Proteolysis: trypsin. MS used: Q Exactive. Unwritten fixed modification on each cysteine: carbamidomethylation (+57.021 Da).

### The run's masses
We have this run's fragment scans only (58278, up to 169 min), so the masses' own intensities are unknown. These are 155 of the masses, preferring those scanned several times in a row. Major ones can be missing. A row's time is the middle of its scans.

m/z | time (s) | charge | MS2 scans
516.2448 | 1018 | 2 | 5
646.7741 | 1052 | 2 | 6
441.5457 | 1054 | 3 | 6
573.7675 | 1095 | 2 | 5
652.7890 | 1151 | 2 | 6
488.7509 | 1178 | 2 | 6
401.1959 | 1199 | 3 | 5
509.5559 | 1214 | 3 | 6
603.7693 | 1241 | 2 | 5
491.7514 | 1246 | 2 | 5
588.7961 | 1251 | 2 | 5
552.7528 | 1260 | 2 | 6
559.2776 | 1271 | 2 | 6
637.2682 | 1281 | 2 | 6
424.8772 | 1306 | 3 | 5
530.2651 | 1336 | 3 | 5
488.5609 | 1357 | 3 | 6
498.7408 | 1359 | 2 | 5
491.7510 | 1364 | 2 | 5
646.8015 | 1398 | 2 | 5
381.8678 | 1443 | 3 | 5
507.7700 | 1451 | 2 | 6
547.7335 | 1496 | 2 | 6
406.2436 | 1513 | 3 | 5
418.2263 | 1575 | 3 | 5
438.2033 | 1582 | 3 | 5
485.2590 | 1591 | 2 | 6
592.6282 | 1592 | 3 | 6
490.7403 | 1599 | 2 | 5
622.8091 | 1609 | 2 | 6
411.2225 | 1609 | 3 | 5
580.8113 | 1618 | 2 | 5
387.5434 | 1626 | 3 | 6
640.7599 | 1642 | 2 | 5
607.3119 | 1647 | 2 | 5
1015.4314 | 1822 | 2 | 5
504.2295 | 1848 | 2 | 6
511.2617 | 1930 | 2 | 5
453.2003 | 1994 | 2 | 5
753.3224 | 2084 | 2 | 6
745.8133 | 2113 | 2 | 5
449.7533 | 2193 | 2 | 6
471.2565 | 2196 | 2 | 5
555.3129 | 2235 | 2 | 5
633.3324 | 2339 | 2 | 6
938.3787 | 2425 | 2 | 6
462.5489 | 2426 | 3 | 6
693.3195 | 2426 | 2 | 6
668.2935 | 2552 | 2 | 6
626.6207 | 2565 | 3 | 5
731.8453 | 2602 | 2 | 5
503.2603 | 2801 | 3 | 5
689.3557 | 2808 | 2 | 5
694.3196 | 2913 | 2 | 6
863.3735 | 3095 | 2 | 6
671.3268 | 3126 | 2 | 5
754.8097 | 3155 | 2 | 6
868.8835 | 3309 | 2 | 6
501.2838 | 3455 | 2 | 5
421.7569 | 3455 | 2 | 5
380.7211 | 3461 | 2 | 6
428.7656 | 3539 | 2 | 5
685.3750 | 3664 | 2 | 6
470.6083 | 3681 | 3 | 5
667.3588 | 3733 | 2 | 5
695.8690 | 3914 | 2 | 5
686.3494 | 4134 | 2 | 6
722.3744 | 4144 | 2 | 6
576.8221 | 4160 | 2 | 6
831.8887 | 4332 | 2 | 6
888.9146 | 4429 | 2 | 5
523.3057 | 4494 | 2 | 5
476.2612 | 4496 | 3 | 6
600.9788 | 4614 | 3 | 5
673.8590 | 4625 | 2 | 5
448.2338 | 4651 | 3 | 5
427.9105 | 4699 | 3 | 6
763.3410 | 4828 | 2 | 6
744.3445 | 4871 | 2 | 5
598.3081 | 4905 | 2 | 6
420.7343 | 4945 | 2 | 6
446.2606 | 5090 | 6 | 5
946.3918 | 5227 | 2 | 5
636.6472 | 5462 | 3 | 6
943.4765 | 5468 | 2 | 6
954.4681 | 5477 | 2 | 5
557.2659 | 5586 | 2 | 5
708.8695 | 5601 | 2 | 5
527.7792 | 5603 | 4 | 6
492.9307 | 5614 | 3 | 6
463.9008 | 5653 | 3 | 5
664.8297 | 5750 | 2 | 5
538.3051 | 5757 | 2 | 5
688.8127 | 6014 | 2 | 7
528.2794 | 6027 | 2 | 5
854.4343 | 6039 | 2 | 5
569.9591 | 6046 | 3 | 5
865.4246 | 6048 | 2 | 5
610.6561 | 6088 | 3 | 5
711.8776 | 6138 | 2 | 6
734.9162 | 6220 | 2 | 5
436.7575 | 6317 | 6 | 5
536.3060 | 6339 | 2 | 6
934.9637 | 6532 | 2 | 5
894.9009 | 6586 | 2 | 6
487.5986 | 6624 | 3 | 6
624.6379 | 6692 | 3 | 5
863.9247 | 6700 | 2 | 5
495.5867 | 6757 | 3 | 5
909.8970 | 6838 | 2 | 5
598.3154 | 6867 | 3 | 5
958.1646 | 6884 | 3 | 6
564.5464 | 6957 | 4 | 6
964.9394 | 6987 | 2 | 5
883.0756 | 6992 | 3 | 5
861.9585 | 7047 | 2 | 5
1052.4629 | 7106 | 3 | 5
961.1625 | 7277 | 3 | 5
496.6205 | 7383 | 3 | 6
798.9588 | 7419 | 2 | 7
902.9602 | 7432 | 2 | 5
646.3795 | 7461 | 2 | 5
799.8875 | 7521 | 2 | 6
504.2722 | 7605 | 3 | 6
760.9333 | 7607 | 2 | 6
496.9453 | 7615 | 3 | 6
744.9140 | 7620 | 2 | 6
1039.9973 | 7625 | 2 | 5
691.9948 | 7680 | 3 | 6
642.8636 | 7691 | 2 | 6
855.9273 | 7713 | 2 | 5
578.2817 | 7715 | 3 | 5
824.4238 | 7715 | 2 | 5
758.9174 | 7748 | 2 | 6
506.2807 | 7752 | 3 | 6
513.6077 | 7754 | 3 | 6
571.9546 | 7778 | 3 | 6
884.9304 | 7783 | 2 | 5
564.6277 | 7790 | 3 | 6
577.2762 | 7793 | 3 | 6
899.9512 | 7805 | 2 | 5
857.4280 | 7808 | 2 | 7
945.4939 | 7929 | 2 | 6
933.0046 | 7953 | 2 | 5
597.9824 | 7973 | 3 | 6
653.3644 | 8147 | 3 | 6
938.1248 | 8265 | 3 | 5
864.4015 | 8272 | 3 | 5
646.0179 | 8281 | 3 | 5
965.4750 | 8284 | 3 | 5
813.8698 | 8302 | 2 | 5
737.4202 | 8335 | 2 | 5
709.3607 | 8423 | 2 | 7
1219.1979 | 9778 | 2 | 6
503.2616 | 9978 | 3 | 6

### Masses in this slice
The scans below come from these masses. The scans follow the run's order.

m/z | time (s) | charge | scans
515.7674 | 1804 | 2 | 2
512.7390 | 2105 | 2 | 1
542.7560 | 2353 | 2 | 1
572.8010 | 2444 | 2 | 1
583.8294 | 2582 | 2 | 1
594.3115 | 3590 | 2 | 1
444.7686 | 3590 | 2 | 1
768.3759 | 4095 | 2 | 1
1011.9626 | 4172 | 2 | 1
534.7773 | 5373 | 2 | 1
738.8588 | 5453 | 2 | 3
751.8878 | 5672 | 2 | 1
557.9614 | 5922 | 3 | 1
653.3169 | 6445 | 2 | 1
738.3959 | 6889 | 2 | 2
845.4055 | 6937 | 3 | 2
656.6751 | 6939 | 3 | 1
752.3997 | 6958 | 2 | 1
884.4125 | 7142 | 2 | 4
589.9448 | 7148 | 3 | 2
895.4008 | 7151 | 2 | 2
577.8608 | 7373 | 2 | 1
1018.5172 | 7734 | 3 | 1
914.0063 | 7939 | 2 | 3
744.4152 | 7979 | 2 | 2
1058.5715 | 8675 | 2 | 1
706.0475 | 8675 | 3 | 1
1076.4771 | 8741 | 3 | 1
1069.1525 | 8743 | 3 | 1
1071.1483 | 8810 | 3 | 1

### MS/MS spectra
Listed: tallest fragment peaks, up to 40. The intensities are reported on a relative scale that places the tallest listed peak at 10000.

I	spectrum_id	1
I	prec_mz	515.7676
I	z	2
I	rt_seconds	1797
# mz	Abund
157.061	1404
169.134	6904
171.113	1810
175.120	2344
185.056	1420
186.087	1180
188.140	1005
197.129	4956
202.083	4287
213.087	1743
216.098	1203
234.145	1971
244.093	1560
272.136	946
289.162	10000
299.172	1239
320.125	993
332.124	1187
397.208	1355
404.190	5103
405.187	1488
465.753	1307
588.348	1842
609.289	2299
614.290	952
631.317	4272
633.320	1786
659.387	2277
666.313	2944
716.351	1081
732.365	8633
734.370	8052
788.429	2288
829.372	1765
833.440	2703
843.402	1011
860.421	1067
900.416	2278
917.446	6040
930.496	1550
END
Peak assignments:
* 175.120 = y1
* 289.162 = y2
* 404.190 = y3
* 631.317 = y5
* 732.365 = y6
* 860.421 = y7
* 917.446 = y8
* 171.113 = b2
* 299.172 = b3
* 272.136 = y2-NH3
* 614.290 = y5-NH3
* 843.402 = y7-NH3
* 900.416 = y8-NH3
* 186.087 = int(GQ)
* 216.098 = int(TN)
Leading candidate: LGQTNLDNR
Probability: 99%

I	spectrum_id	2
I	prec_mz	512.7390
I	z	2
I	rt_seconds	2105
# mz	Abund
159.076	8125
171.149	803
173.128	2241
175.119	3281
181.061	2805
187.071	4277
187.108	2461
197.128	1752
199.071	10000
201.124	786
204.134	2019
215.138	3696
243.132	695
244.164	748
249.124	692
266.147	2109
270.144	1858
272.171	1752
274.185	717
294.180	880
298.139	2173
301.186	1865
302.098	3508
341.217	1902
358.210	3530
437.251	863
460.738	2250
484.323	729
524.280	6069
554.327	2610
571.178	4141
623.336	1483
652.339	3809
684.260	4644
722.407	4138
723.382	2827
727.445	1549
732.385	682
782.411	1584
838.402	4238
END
Peak assignments:
* 175.119 = y1
* 274.185 = y2
* 437.251 = y3
* 524.280 = y4
* 652.339 = y5
* 723.382 = y6
* 838.402 = y7
* 187.071 = b2
* 302.098 = b3
* 159.076 = a2
Leading candidate: DADAQSYVR
Probability: 98%

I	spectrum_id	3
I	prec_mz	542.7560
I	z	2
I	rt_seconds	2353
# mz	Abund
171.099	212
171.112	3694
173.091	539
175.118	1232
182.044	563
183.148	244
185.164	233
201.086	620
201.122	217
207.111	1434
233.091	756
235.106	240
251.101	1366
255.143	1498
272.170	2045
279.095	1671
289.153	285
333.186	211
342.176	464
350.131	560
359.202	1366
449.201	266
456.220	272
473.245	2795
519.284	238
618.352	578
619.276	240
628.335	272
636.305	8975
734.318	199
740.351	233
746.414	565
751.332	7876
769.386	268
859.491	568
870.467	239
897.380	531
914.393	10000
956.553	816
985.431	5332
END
Peak assignments:
* 175.118 = y1
* 272.170 = y2
* 359.202 = y3
* 473.245 = y4
* 636.305 = y5
* 751.332 = y6
* 914.393 = y7
* 985.431 = y8
* 171.112 = b2
* 449.201 = b4
* 255.143 = y2-NH3
* 342.176 = y3-NH3
* 456.220 = y4-NH3
* 619.276 = y5-NH3
* 207.111 = int(AY-CO)
* 235.106 = int(AY)
* 251.101 = int(YD-CO)
* 279.095 = int(YD)
* 350.131 = int(AYD)
Leading candidate: VAYDYNSPR
Probability: 99%

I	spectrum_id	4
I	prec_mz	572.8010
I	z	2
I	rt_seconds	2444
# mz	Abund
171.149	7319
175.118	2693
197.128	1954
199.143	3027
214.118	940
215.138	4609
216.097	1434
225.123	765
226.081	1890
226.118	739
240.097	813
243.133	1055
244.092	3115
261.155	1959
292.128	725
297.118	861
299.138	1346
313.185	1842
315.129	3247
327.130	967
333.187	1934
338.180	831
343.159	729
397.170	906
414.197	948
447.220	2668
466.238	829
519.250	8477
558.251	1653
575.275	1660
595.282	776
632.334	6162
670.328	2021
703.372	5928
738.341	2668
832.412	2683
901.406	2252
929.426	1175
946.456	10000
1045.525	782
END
Peak assignments:
* 175.118 = y1
* 333.187 = y3
* 519.250 = y5
* 632.334 = y6
* 703.372 = y7
* 832.412 = y8
* 946.456 = y9
* 1045.525 = y10
* 199.143 = b2
* 313.185 = b3
* 929.426 = y9-NH3
* 171.149 = a2
* 214.118 = int(VN)
* 216.097 = int(NE-CO)
* 226.081 = int(NE-H2O)
* 244.092 = int(NE)
* 297.118 = int(NEA-H2O)
* 315.129 = int(NEA)
* 343.159 = int(VNE)
* 414.197 = int(VNEA)
Leading candidate: VVNEALGEASR
Probability: 99%

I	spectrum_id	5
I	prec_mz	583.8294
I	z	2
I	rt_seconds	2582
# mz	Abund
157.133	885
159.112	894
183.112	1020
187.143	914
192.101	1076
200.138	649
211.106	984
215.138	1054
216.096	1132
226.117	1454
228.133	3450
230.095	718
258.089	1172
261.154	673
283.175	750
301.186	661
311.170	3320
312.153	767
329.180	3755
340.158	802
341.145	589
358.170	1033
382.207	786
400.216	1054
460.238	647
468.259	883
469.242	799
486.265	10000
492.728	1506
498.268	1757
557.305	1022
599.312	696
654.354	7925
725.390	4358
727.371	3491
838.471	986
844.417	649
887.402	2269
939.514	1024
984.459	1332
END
Peak assignments:
* 261.154 = y2
* 486.265 = y5
* 557.305 = y6
* 654.354 = y7
* 725.390 = y8
* 838.471 = y9
* 939.514 = y10
* 228.133 = b2
* 329.180 = b3
* 469.242 = y5-NH3
* 211.106 = b2-NH3
* 311.170 = b3-H2O
* 312.153 = b3-NH3
* 200.138 = a2
* 301.186 = a3
* 187.143 = int(TL-CO)
* 215.138 = int(TL)
* 216.096 = int(NT)
* 226.117 = int(APG)
* 340.158 = int(PGAN)
* 400.216 = int(NTLA)
Leading candidate: LNTLAPAPGANK
Probability: 99%

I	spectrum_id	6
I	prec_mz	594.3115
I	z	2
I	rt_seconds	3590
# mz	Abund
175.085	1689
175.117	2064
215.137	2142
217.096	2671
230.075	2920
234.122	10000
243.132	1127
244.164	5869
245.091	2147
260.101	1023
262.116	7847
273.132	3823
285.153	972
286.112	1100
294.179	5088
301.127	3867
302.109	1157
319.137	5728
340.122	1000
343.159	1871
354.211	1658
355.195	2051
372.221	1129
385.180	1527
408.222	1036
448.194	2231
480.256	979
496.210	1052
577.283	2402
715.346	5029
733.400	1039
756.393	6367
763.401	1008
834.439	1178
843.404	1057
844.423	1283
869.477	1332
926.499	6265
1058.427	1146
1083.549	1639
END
Peak assignments:
* 244.164 = y2
* 372.221 = y3
* 756.393 = y7
* 869.477 = y8
* 926.499 = y9
* 262.116 = b2
* 319.137 = b3
* 354.211 = y3-H2O
* 355.195 = y3-NH3
* 245.091 = b2-NH3
* 301.127 = b3-H2O
* 302.109 = b3-NH3
* 234.122 = a2
* 285.153 = int(IGN)
* 286.112 = int(GNN)
* 385.180 = int(GNNV)
Leading candidate: NFGIGNNVQPK
Probability: 99%

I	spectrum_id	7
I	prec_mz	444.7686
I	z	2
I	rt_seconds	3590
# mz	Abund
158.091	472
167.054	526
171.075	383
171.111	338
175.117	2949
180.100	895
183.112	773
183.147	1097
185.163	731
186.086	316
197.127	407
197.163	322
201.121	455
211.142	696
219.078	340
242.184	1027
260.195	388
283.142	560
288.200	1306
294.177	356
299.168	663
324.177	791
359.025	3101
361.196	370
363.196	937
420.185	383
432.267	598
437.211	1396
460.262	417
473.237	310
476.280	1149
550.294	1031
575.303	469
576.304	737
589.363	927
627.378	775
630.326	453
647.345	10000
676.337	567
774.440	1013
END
Peak assignments:
* 175.117 = y1
* 363.196 = y3
* 476.280 = y4
* 589.363 = y5
* 774.440 = y7
* 171.111 = b2
* 299.168 = b3
* 158.091 = y1-NH3
Leading candidate: LGQLLSTR at M+1
Probability: 95%

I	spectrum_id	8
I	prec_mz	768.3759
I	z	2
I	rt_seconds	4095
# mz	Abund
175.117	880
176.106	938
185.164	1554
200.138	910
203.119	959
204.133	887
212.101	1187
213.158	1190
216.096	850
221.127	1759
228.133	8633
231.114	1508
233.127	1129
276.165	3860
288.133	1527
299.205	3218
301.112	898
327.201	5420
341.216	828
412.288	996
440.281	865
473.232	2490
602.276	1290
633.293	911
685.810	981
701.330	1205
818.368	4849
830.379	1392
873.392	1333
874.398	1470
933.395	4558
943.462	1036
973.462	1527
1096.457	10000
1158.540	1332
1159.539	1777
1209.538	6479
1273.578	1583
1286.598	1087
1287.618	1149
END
Peak assignments:
* 204.133 = y2
* 473.232 = y5
* 602.276 = y6
* 701.330 = y7
* 830.379 = y8
* 943.462 = y9
* 1158.540 = y11
* 1286.598 = y13
* 685.810 = y14-NH3^2
* 231.114 = b2-H2O
* 288.133 = b3-H2O
* 221.127 = a2
* 1159.539 = y11 isotope
Leading candidate: FTGANTLEVEGPDGK at M+1
Probability: 90%

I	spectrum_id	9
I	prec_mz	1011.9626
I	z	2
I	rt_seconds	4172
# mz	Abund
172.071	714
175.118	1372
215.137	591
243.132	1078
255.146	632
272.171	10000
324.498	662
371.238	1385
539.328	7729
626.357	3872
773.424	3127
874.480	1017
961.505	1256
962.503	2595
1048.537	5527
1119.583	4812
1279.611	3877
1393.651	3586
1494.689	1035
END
Peak assignments:
* 175.118 = y1
* 272.171 = y2
* 371.238 = y3
* 539.328 = y5
* 626.357 = y6
* 773.424 = y7
* 874.480 = y8
* 961.505 = y9
* 1048.537 = y10
* 1119.583 = y11
* 1279.611 = y12
* 1393.651 = y13
* 1494.689 = y14
* 243.132 = b2
* 255.146 = y2-NH3
* 215.137 = a2
* 172.071 = int(NG)
Leading candidate: LENGDTNCASSTFSPAVPR
Probability: 99%

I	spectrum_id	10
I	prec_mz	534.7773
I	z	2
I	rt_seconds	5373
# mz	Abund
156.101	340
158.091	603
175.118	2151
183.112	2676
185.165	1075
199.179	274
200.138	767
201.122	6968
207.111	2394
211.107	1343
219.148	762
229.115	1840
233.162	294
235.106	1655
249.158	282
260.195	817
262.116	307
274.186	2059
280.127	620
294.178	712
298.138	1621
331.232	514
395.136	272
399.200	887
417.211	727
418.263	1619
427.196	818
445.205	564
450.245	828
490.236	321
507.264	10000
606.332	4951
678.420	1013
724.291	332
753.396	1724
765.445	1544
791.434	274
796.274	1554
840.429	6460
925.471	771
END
Peak assignments:
* 175.118 = y1
* 450.245 = y4
* 507.264 = y5
* 606.332 = y6
* 753.396 = y7
* 840.429 = y8
* 229.115 = b2
* 158.091 = y1-NH3
* 490.236 = y5-NH3
* 211.107 = b2-H2O
* 298.138 = b3-H2O
* 445.205 = b4-H2O
* 201.122 = a2
* 207.111 = int(SF-CO)
* 235.106 = int(SF)
* 262.116 = int(GGF)
Leading candidate: DISFVGGFAR
Probability: 99%

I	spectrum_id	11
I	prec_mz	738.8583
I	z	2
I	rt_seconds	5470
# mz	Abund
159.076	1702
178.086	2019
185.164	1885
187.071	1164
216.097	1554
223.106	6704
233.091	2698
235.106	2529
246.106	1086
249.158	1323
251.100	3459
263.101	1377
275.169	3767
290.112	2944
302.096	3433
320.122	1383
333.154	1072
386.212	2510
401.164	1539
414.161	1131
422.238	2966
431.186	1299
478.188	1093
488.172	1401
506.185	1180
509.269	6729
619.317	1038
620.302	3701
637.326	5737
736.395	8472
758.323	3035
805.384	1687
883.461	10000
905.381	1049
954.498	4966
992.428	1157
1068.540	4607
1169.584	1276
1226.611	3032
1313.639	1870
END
Peak assignments:
* 275.169 = y3
* 422.238 = y4
* 509.269 = y5
* 637.326 = y6
* 736.395 = y7
* 883.461 = y8
* 954.498 = y9
* 1068.540 = y10
* 1169.584 = y11
* 1226.611 = y12
* 1313.639 = y13
* 251.100 = b2
* 619.317 = y6-H2O
* 620.302 = y6-NH3
* 233.091 = b2-H2O
* 290.112 = b3-H2O
* 506.185 = b5-NH3
* 223.106 = a2
* 159.076 = int(GT)
* 216.097 = int(TN)
* 235.106 = int(SF)
* 246.106 = int(SGT)
* 333.154 = int(NAF)
Leading candidate: YSGTNAFVQSFGAK
Probability: 99%

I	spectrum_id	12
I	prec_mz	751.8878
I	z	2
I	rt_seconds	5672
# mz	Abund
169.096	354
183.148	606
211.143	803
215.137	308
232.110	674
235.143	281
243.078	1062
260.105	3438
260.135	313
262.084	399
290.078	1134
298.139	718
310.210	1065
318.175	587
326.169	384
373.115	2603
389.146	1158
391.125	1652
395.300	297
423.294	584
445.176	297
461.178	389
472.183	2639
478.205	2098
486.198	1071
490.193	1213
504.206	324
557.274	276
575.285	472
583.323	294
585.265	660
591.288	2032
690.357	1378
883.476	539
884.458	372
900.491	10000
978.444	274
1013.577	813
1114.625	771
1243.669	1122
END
Peak assignments:
* 318.175 = y3
* 478.205 = y4
* 591.288 = y5
* 690.357 = y6
* 900.491 = y8
* 1013.577 = y9
* 1114.625 = y10
* 1243.669 = y11
* 260.105 = b2
* 389.146 = b3
* 490.193 = b4
* 461.178 = y4-NH3
* 472.183 = b4-H2O
* 585.265 = b5-H2O
* 232.110 = a2
* 183.148 = int(IP-CO)
* 211.143 = int(IP)
* 215.137 = int(TI)
* 262.084 = int(CE-CO)
* 290.078 = int(CE)
* 310.210 = int(PIV)
* 373.115 = int(CET-H2O)
* 391.125 = int(CET)
* 423.294 = int(IPIV)
* 504.206 = int(CETI)
* 583.323 = int(PIVLC)
Leading candidate: VCETIPIVLCGNK
Probability: 99%

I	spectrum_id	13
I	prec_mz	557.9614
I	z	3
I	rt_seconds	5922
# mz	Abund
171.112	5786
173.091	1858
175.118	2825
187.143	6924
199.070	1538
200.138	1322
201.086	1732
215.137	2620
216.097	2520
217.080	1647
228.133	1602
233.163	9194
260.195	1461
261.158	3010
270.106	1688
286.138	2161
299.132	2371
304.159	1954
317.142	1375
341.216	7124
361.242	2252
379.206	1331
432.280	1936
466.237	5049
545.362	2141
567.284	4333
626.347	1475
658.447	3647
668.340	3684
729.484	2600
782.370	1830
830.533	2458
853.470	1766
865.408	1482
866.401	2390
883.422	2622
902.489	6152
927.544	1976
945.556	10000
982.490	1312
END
Peak assignments:
* 175.118 = y1
* 379.206 = y3
* 466.237 = y4
* 567.284 = y5
* 782.370 = y7
* 883.422 = y8
* 982.490 = y9
* 261.158 = b2
* 865.408 = y8-H2O
* 866.401 = y8-NH3
* 233.163 = a2
* 299.132 = int(SQT-H2O)
* 317.142 = int(SQT)
Leading candidate: IFSQTLVTNTTSFGR
Probability: 99%

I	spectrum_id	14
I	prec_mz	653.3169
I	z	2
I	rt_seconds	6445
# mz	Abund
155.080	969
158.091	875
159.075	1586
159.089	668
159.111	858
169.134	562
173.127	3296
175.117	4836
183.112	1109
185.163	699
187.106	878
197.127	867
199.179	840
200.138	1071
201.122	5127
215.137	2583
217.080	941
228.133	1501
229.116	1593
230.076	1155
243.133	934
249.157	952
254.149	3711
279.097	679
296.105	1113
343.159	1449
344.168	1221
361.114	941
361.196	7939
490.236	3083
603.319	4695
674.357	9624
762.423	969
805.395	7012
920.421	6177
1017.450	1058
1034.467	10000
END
Peak assignments:
* 175.117 = y1
* 361.196 = y2
* 490.236 = y3
* 603.319 = y4
* 674.357 = y5
* 805.395 = y6
* 920.421 = y7
* 1034.467 = y8
* 159.075 = b2
* 158.091 = y1-NH3
* 344.168 = y2-NH3
* 254.149 = b3-H2O
* 173.127 = int(SL-CO)
* 183.112 = int(SL-H2O)
* 200.138 = int(LN-CO)
* 201.122 = int(SL)
* 215.137 = int(LE-CO)
* 228.133 = int(LN)
* 230.076 = int(ND)
* 243.133 = int(LE)
* 343.159 = int(LND)
* 361.114 = int(NDM)
* 159.089 = W immonium
Leading candidate: ASLNDMALEWR
Probability: 99%

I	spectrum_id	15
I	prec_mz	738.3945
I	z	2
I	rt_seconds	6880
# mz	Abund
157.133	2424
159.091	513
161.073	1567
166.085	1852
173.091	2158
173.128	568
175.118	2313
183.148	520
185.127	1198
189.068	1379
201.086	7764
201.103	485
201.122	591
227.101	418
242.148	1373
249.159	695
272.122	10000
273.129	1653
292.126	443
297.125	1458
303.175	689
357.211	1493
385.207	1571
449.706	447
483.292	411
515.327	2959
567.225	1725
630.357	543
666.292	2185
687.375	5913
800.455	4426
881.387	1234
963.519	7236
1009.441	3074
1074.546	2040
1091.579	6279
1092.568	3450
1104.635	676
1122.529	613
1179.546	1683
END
Peak assignments:
* 175.118 = y1
* 303.175 = y2
* 515.327 = y4
* 630.357 = y5
* 687.375 = y6
* 800.455 = y7
* 963.519 = y8
* 1091.579 = y9
* 201.086 = b2
* 272.122 = b3
* 385.207 = b4
* 1074.546 = b10
* 173.091 = a2
* 357.211 = a4
* 157.133 = int(AI-CO)
* 185.127 = int(AI)
* 242.148 = int(IQ)
* 292.126 = int(QY)
Leading candidate: AEAIQYIGDLVQR
Probability: 99%

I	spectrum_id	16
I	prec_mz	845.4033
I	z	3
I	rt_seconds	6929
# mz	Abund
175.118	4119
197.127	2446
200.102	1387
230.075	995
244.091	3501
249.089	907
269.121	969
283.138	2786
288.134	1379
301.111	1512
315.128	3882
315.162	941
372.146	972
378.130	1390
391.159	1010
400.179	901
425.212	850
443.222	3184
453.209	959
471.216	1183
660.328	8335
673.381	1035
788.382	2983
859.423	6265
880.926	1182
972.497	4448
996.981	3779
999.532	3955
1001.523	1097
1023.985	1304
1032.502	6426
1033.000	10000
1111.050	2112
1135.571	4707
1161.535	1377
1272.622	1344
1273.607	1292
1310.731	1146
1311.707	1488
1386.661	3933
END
Peak assignments:
* 175.118 = y1
* 660.328 = y6
* 788.382 = y7
* 859.423 = y8
* 972.497 = y9
* 1135.571 = y10
* 1272.622 = y11
* 1386.661 = y12
* 996.981 = y17^2
* 1032.502 = y18^2
* 200.102 = b3
* 315.128 = b4
* 372.146 = b5
* 471.216 = b6
* 1023.985 = y18-NH3^2
* 453.209 = b6-H2O
* 443.222 = a6
* 230.075 = int(GDG)
* 244.091 = int(AGD)
* 301.111 = int(AGDG)
* 315.162 = int(GVAS)
* 1033.000 = y18^2 isotope
Leading candidate: AAGDGVASFLCVNHYIAQPASTER
Probability: 90%

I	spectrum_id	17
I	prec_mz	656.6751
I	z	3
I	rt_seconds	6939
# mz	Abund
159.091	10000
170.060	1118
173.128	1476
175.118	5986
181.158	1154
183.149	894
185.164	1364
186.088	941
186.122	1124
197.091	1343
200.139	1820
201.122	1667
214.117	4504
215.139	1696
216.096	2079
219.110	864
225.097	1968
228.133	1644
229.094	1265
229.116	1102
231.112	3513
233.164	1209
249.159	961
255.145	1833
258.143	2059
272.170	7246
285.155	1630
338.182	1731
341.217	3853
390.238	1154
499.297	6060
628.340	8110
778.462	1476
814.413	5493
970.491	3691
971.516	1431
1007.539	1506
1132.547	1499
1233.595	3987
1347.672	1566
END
Peak assignments:
* 175.118 = y1
* 272.170 = y2
* 499.297 = y4
* 628.340 = y5
* 814.413 = y6
* 1132.547 = y10
* 1233.595 = y11
* 214.117 = b2
* 285.155 = b3
* 255.145 = y2-NH3
* 197.091 = b2-NH3
* 186.122 = a2
* 173.128 = int(IS-CO)
* 186.088 = int(NA)
* 200.139 = int(NI-CO)
* 201.122 = int(IS)
* 215.139 = int(IT)
* 216.096 = int(TGG)
* 225.097 = int(SH)
* 228.133 = int(NI)
* 338.182 = int(ISH)
* 159.091 = W immonium
Leading candidate: VNAISHITGGGFWENIPR
Probability: 99%

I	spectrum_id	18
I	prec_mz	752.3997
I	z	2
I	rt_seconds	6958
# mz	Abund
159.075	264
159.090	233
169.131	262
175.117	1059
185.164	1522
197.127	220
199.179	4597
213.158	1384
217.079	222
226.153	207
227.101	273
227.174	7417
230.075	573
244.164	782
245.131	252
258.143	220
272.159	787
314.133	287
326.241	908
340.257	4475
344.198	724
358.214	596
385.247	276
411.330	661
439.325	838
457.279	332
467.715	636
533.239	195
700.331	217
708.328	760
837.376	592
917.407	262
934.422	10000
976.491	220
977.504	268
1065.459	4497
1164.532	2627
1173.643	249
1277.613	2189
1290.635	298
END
Peak assignments:
* 175.117 = y1
* 708.328 = y6
* 837.376 = y7
* 934.422 = y8
* 467.715 = y8^2
* 1065.459 = y9
* 533.239 = y9^2
* 1164.532 = y10
* 1277.613 = y11
* 227.174 = b2
* 340.257 = b3
* 439.325 = b4
* 199.179 = a2
* 411.330 = a4
* 185.164 = int(LV-CO)
* 213.158 = int(LV)
* 217.079 = int(ES)
* 227.101 = int(PE)
* 314.133 = int(PES)
* 326.241 = int(ILV)
* 344.198 = int(LVM)
* 457.279 = int(ILVM)
Leading candidate: LILVMPESMSVER
Probability: 99%

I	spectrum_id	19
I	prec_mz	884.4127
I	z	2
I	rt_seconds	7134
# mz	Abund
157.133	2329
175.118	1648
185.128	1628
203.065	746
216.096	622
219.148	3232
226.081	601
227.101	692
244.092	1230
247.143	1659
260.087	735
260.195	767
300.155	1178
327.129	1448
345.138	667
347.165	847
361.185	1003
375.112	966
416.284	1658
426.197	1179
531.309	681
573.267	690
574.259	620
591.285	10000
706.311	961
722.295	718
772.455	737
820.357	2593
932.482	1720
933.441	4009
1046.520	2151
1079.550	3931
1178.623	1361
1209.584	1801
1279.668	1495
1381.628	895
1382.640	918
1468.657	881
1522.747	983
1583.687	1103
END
Peak assignments:
* 175.118 = y1
* 347.165 = y3
* 591.285 = y5
* 706.311 = y6
* 820.357 = y7
* 933.441 = y8
* 1046.520 = y9
* 1209.584 = y10
* 1381.628 = y12
* 1468.657 = y13
* 1583.687 = y14
* 185.128 = b2
* 300.155 = b3
* 722.295 = b7
* 574.259 = y5-NH3
* 426.197 = b5-H2O
* 157.133 = a2
* 203.065 = int(DS)
* 260.087 = int(DSG)
* 327.129 = int(NDP)
* 375.112 = int(DSGD)
* 1382.640 = y12 isotope
Leading candidate: ALDSGDYLLNDPFGDR
Probability: 99%

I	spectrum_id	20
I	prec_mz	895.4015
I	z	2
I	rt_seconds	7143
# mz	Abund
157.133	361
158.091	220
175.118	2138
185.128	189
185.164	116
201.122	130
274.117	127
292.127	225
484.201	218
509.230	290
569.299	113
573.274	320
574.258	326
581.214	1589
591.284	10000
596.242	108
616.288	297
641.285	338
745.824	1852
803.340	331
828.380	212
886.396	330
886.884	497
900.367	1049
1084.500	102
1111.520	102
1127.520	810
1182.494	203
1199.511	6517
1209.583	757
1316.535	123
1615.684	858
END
Peak assignments:
* 175.118 = y1
* 591.284 = y5
* 1209.583 = y10
* 803.340 = y14^2
* 185.128 = b2
* 581.214 = b6
* 1199.511 = b11
* 1615.684 = b15
* 158.091 = y1-NH3
* 573.274 = y5-H2O
* 574.258 = y5-NH3
* 1182.494 = b11-NH3
* 157.133 = a2
* 886.396 = p-H2O^2
* 886.884 = p-NH3^2
Leading candidate: ALDSGDYLLNDPFGDR with a sodium ion in place of a proton (+21.982 Da); the site is not settled
Probability: 40%
Could also be: another sequence or form, 60%

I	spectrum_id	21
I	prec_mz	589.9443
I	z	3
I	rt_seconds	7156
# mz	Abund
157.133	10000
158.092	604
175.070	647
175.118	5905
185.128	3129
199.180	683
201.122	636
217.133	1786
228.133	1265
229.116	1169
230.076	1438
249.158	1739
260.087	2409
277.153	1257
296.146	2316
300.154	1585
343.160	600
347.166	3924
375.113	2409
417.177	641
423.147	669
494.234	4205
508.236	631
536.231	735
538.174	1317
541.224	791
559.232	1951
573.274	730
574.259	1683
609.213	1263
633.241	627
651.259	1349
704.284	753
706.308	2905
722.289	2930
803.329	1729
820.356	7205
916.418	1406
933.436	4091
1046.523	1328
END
The same neutral mass as scan 19, in a different charge state and at about the same time. The peaks in common include scan 19's b3, b7, y1, y3, y6, y7, y8 and y9.
Peak assignments:
* 175.118 = y1
* 347.166 = y3
* 494.234 = y4
* 296.146 = y5^2
* 706.308 = y6
* 820.356 = y7
* 933.436 = y8
* 1046.523 = y9
* 185.128 = b2
* 300.154 = b3
* 559.232 = b6
* 722.289 = b7
* 158.092 = y1-NH3
* 573.274 = y5-H2O
* 574.259 = y5-NH3
* 803.329 = y7-NH3
* 916.418 = y8-NH3
* 541.224 = b6-H2O
* 704.284 = b7-H2O
* 157.133 = a2
* 201.122 = int(LD-CO)
* 228.133 = int(LN)
* 229.116 = int(LD)
* 230.076 = int(ND)
* 249.158 = int(YL-CO)
* 260.087 = int(DSG)
* 277.153 = int(YL)
* 343.160 = int(LND)
* 375.113 = int(DSGD)
* 417.177 = int(DPFG)
* 423.147 = int(SGDY)
Leading candidate: ALDSGDYLLNDPFGDR
Probability: 99%

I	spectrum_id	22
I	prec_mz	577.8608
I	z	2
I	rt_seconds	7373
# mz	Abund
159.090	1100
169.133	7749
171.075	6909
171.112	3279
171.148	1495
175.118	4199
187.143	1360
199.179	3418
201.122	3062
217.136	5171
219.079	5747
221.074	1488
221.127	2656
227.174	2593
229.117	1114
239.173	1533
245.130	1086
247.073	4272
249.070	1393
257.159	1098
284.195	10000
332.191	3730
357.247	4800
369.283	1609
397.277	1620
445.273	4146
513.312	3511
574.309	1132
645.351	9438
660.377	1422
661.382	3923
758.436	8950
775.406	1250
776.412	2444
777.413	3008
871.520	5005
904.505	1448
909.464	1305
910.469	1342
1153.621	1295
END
Peak assignments: nothing assigned
Leading candidate: unknown

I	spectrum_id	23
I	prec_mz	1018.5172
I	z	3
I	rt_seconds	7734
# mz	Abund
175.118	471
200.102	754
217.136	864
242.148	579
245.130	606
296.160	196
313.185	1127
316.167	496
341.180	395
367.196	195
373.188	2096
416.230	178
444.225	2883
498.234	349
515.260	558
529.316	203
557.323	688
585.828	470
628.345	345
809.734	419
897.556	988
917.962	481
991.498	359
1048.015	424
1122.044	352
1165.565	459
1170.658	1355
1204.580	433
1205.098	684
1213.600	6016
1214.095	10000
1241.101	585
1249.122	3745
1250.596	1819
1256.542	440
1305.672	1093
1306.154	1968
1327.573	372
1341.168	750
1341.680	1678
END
Peak assignments:
* 175.118 = y1
* 897.556 = y8
* 557.323 = y10^2
* 1170.658 = y11
* 585.828 = y11^2
* 1048.015 = y20^2
* 1213.600 = y23^2
* 1305.672 = y25^2
* 1341.168 = y26^2
* 245.130 = b2
* 373.188 = b3
* 444.225 = b4
* 628.345 = b6
* 1204.580 = y23-H2O^2
* 1205.098 = y23-NH3^2
* 217.136 = a2
* 416.230 = a4
* 200.102 = int(QA)
* 242.148 = int(LQ)
* 313.185 = int(LQA)
* 1214.095 = y23^2 isotope
* 1341.680 = y26^2 isotope
Leading candidate: MLQAIAPSFNFSSSSISDGTDALRPATLR
Probability: 90%

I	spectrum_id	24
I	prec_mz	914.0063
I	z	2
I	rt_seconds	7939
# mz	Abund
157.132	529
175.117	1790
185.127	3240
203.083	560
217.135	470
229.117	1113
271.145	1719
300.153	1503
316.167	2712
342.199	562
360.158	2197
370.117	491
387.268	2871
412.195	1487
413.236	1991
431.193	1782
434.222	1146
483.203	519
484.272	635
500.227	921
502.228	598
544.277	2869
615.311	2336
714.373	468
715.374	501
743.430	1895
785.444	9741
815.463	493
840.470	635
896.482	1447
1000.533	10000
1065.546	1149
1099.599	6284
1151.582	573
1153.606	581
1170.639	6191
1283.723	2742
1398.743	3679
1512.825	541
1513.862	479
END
Peak assignments:
* 175.117 = y1
* 387.268 = y3
* 785.444 = y7
* 1000.533 = y9
* 1099.599 = y10
* 1170.639 = y11
* 1283.723 = y12
* 1398.743 = y13
* 185.127 = b2
* 316.167 = b3
* 544.277 = b5
* 1153.606 = y11-NH3
* 896.482 = b9-H2O
* 157.132 = a2
* 203.083 = int(AM)
* 229.117 = int(LD)
* 300.153 = int(DLA)
* 342.199 = int(LDL)
* 360.158 = int(MLD)
* 413.236 = int(LDLA)
* 431.193 = int(AMLD)
Leading candidate: IAMLDLAVSQPSVDVLR
Probability: 99%

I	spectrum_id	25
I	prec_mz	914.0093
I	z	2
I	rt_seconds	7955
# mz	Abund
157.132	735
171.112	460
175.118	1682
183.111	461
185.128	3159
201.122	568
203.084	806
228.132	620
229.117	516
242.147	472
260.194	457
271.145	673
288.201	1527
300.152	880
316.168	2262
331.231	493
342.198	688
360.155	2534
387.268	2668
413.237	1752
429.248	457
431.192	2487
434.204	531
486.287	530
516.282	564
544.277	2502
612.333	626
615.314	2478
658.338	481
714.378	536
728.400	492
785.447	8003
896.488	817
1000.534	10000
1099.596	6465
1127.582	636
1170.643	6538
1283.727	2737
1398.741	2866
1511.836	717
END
The same precursor as scan 24 and at about the same time. Recurring here: that scan's y1, y3, y7, y9, y10, y11, y12 and y13.
Peak assignments:
* 175.118 = y1
* 288.201 = y2
* 387.268 = y3
* 785.447 = y7
* 1000.534 = y9
* 1099.596 = y10
* 1170.643 = y11
* 1283.727 = y12
* 1398.741 = y13
* 1511.836 = y14
* 185.128 = b2
* 316.168 = b3
* 429.248 = b4
* 544.277 = b5
* 728.400 = b7
* 896.488 = b9-H2O
* 157.132 = a2
* 516.282 = a5
* 171.112 = int(AV)
* 201.122 = int(LD-CO)
* 203.084 = int(AM)
* 229.117 = int(LD)
* 300.152 = int(DLA)
* 342.198 = int(LDL)
* 360.155 = int(MLD)
* 413.237 = int(LDLA)
* 431.192 = int(AMLD)
Leading candidate: IAMLDLAVSQPSVDVLR
Probability: 99%

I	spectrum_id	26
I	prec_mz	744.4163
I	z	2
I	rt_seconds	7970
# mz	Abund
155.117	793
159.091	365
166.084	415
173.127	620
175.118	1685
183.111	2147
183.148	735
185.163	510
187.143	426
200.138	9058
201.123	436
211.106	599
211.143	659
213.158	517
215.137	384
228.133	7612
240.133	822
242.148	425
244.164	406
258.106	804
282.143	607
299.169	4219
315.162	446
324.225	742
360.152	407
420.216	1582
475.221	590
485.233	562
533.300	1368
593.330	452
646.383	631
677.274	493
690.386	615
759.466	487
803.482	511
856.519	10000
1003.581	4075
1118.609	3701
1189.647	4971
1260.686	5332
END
Peak assignments:
* 175.118 = y1
* 420.216 = y4
* 533.300 = y5
* 646.383 = y6
* 759.466 = y7
* 856.519 = y8
* 1003.581 = y9
* 1118.609 = y10
* 1189.647 = y11
* 1260.686 = y12
* 228.133 = b2
* 299.169 = b3
* 485.233 = b5
* 211.106 = b2-NH3
* 282.143 = b3-NH3
* 200.138 = a2
* 183.148 = int(PI-CO)
* 187.143 = int(LT-CO)
* 211.143 = int(PI)
* 215.137 = int(LT)
* 258.106 = int(AAD)
* 324.225 = int(PII)
* 360.152 = int(DFP)
Leading candidate: NIAADFPIILTSGR
Probability: 99%

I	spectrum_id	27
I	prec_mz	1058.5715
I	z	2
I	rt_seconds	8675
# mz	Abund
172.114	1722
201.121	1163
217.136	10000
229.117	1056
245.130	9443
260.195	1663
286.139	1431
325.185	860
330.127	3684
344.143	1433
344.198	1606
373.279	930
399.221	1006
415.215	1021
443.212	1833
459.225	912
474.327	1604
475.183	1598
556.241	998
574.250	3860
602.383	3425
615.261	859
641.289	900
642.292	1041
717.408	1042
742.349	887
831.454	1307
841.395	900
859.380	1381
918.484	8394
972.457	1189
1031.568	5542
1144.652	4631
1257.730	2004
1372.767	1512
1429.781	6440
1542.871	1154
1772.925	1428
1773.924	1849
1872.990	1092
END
Peak assignments: nothing assigned
Leading candidate: no reliable match

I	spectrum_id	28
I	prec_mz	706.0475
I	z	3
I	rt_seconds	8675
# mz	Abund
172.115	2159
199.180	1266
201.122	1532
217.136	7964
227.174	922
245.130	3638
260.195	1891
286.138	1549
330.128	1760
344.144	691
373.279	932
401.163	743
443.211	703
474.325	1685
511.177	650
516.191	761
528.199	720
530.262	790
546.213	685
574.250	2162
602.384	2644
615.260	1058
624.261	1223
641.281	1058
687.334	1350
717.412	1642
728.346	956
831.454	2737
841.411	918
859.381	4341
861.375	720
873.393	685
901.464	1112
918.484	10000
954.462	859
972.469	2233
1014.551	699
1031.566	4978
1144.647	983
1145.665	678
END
Peak assignments: nothing assigned
Leading candidate: unidentified

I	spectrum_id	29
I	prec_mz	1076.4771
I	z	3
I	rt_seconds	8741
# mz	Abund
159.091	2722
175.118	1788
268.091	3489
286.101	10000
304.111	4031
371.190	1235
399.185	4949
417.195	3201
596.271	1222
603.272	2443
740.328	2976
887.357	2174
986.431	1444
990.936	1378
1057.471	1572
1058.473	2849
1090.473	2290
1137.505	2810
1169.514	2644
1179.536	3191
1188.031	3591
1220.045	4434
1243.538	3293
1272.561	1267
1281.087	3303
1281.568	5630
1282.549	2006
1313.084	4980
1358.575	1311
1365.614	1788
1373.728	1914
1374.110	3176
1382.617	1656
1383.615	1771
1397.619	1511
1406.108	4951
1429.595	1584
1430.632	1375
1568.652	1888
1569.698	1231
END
Peak assignments:
* 175.118 = y1
* 596.271 = y5
* 740.328 = y7
* 887.357 = y8
* 986.431 = y9
* 1057.471 = y10
* 1243.538 = y12
* 1358.575 = y13
* 1429.595 = y14
* 1090.473 = y21^2
* 1169.514 = y23^2
* 1220.045 = y24^2
* 1313.084 = y25^2
* 1406.108 = y26^2
* 304.111 = b3
* 417.195 = b4
* 603.272 = b5
* 1179.536 = y12-CH4SO
* 1058.473 = y21-CH4SO^2
* 1137.505 = y23-CH4SO^2
* 1188.031 = y24-CH4SO^2
* 1374.110 = y26-CH4SO^2
* 1397.619 = y26-NH3^2
* 286.101 = b3-H2O
* 399.185 = b4-H2O
* 159.091 = W immonium
Leading candidate: DSTIWWTSAAESIQSLADGEAVM[+15.9949]GSSYNGR, carrying a sodium ion in place of a proton (+21.982 Da) at an undetermined site
Probability: 90%

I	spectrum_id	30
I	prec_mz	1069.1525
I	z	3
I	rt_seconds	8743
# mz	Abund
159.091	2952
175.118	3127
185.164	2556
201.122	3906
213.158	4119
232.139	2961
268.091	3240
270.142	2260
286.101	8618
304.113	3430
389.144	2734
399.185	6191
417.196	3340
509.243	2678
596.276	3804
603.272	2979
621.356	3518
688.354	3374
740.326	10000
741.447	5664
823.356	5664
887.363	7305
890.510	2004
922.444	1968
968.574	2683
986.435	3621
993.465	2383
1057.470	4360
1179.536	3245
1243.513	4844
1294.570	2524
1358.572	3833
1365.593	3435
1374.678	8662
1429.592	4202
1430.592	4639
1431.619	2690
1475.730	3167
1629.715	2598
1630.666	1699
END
Against scan 29, the neutral mass is about 21.97 Da lighter. Shared peaks include that scan's y1, y5, y7, y8, y9, y10, y13 and y14.
Peak assignments:
* 175.118 = y1
* 232.139 = y2
* 509.243 = y4
* 596.276 = y5
* 740.326 = y7
* 887.363 = y8
* 986.435 = y9
* 1057.470 = y10
* 1358.572 = y13
* 1429.592 = y14
* 1629.715 = y16
* 304.113 = b3
* 417.196 = b4
* 603.272 = b5
* 993.465 = y10-CH4SO
* 1179.536 = y12-CH4SO
* 1365.593 = y14-CH4SO
* 286.101 = b3-H2O
* 399.185 = b4-H2O
* 201.122 = int(SI)
* 159.091 = W immonium
* 1430.592 = y14 isotope
Leading candidate: DSTIWWTSAAESIQSLADGEAVM[+15.9949]GSSYNGR
Probability: 99%

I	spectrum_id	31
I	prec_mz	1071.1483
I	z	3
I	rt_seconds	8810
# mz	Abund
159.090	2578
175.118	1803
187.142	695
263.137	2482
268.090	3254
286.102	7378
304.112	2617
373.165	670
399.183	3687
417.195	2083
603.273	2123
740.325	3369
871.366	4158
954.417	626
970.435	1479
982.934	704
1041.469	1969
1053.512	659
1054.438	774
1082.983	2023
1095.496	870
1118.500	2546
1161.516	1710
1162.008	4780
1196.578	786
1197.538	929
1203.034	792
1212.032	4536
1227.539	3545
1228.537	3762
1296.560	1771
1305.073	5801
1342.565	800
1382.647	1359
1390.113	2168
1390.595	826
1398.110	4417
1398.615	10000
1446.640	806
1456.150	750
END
Peak assignments:
* 175.118 = y1
* 740.325 = y7
* 871.366 = y8
* 970.435 = y9
* 1041.469 = y10
* 1227.539 = y12
* 1342.565 = y13
* 1161.516 = y23^2
* 1212.032 = y24^2
* 1305.073 = y25^2
* 1398.110 = y26^2
* 304.112 = b3
* 417.195 = b4
* 603.273 = b5
* 1203.034 = y24-H2O^2
* 1296.560 = y25-NH3^2
* 286.102 = b3-H2O
* 399.183 = b4-H2O
* 373.165 = int(WW)
* 159.090 = W immonium
* 1228.537 = y12 isotope
* 1398.615 = y26^2 isotope
Leading candidate: DSTIWWTSAAESIQSLADGEAVMGSSYNGR with a sodium ion in place of a proton (+21.982 Da); the site is not settled
Probability: 40%
Could also be: another sequence or form, 60%

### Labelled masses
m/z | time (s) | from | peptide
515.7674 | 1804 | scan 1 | LGQTNLDNR
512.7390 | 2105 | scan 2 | DADAQSYVR
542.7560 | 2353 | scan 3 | VAYDYNSPR
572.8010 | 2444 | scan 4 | VVNEALGEASR
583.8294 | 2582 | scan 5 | LNTLAPAPGANK
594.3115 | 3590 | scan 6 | NFGIGNNVQPK
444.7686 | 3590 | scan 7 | LGQLLSTR at M+1
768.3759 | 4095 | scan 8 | FTGANTLEVEGPDGK at M+1
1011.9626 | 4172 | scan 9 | LENGDTNCASSTFSPAVPR
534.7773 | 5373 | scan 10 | DISFVGGFAR
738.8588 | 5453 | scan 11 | YSGTNAFVQSFGAK
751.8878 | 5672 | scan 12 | VCETIPIVLCGNK
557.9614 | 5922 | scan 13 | IFSQTLVTNTTSFGR
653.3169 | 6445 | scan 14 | ASLNDMALEWR
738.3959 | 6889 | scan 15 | AEAIQYIGDLVQR
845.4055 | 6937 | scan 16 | AAGDGVASFLCVNHYIAQPASTER
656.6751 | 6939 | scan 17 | VNAISHITGGGFWENIPR
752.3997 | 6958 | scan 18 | LILVMPESMSVER
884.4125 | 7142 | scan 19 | ALDSGDYLLNDPFGDR
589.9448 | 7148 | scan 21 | ALDSGDYLLNDPFGDR
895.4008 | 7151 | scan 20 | ALDSGDYLLNDPFGDR and a sodium ion in place of a proton (+21.982 Da), position not fixed by the fragments (only a guess)
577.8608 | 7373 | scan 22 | unknown
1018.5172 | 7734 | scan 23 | MLQAIAPSFNFSSSSISDGTDALRPATLR
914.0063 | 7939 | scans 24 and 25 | IAMLDLAVSQPSVDVLR
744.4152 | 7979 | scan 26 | NIAADFPIILTSGR
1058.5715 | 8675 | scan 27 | unknown
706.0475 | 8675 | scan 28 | unknown
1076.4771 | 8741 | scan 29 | DSTIWWTSAAESIQSLADGEAVM[+15.9949]GSSYNGR and a sodium ion in place of a proton (+21.982 Da), position not fixed by the fragments
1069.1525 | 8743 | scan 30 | DSTIWWTSAAESIQSLADGEAVM[+15.9949]GSSYNGR
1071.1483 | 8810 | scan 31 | DSTIWWTSAAESIQSLADGEAVMGSSYNGR with a sodium ion in place of a proton (+21.982 Da); the site is not settled (only a guess)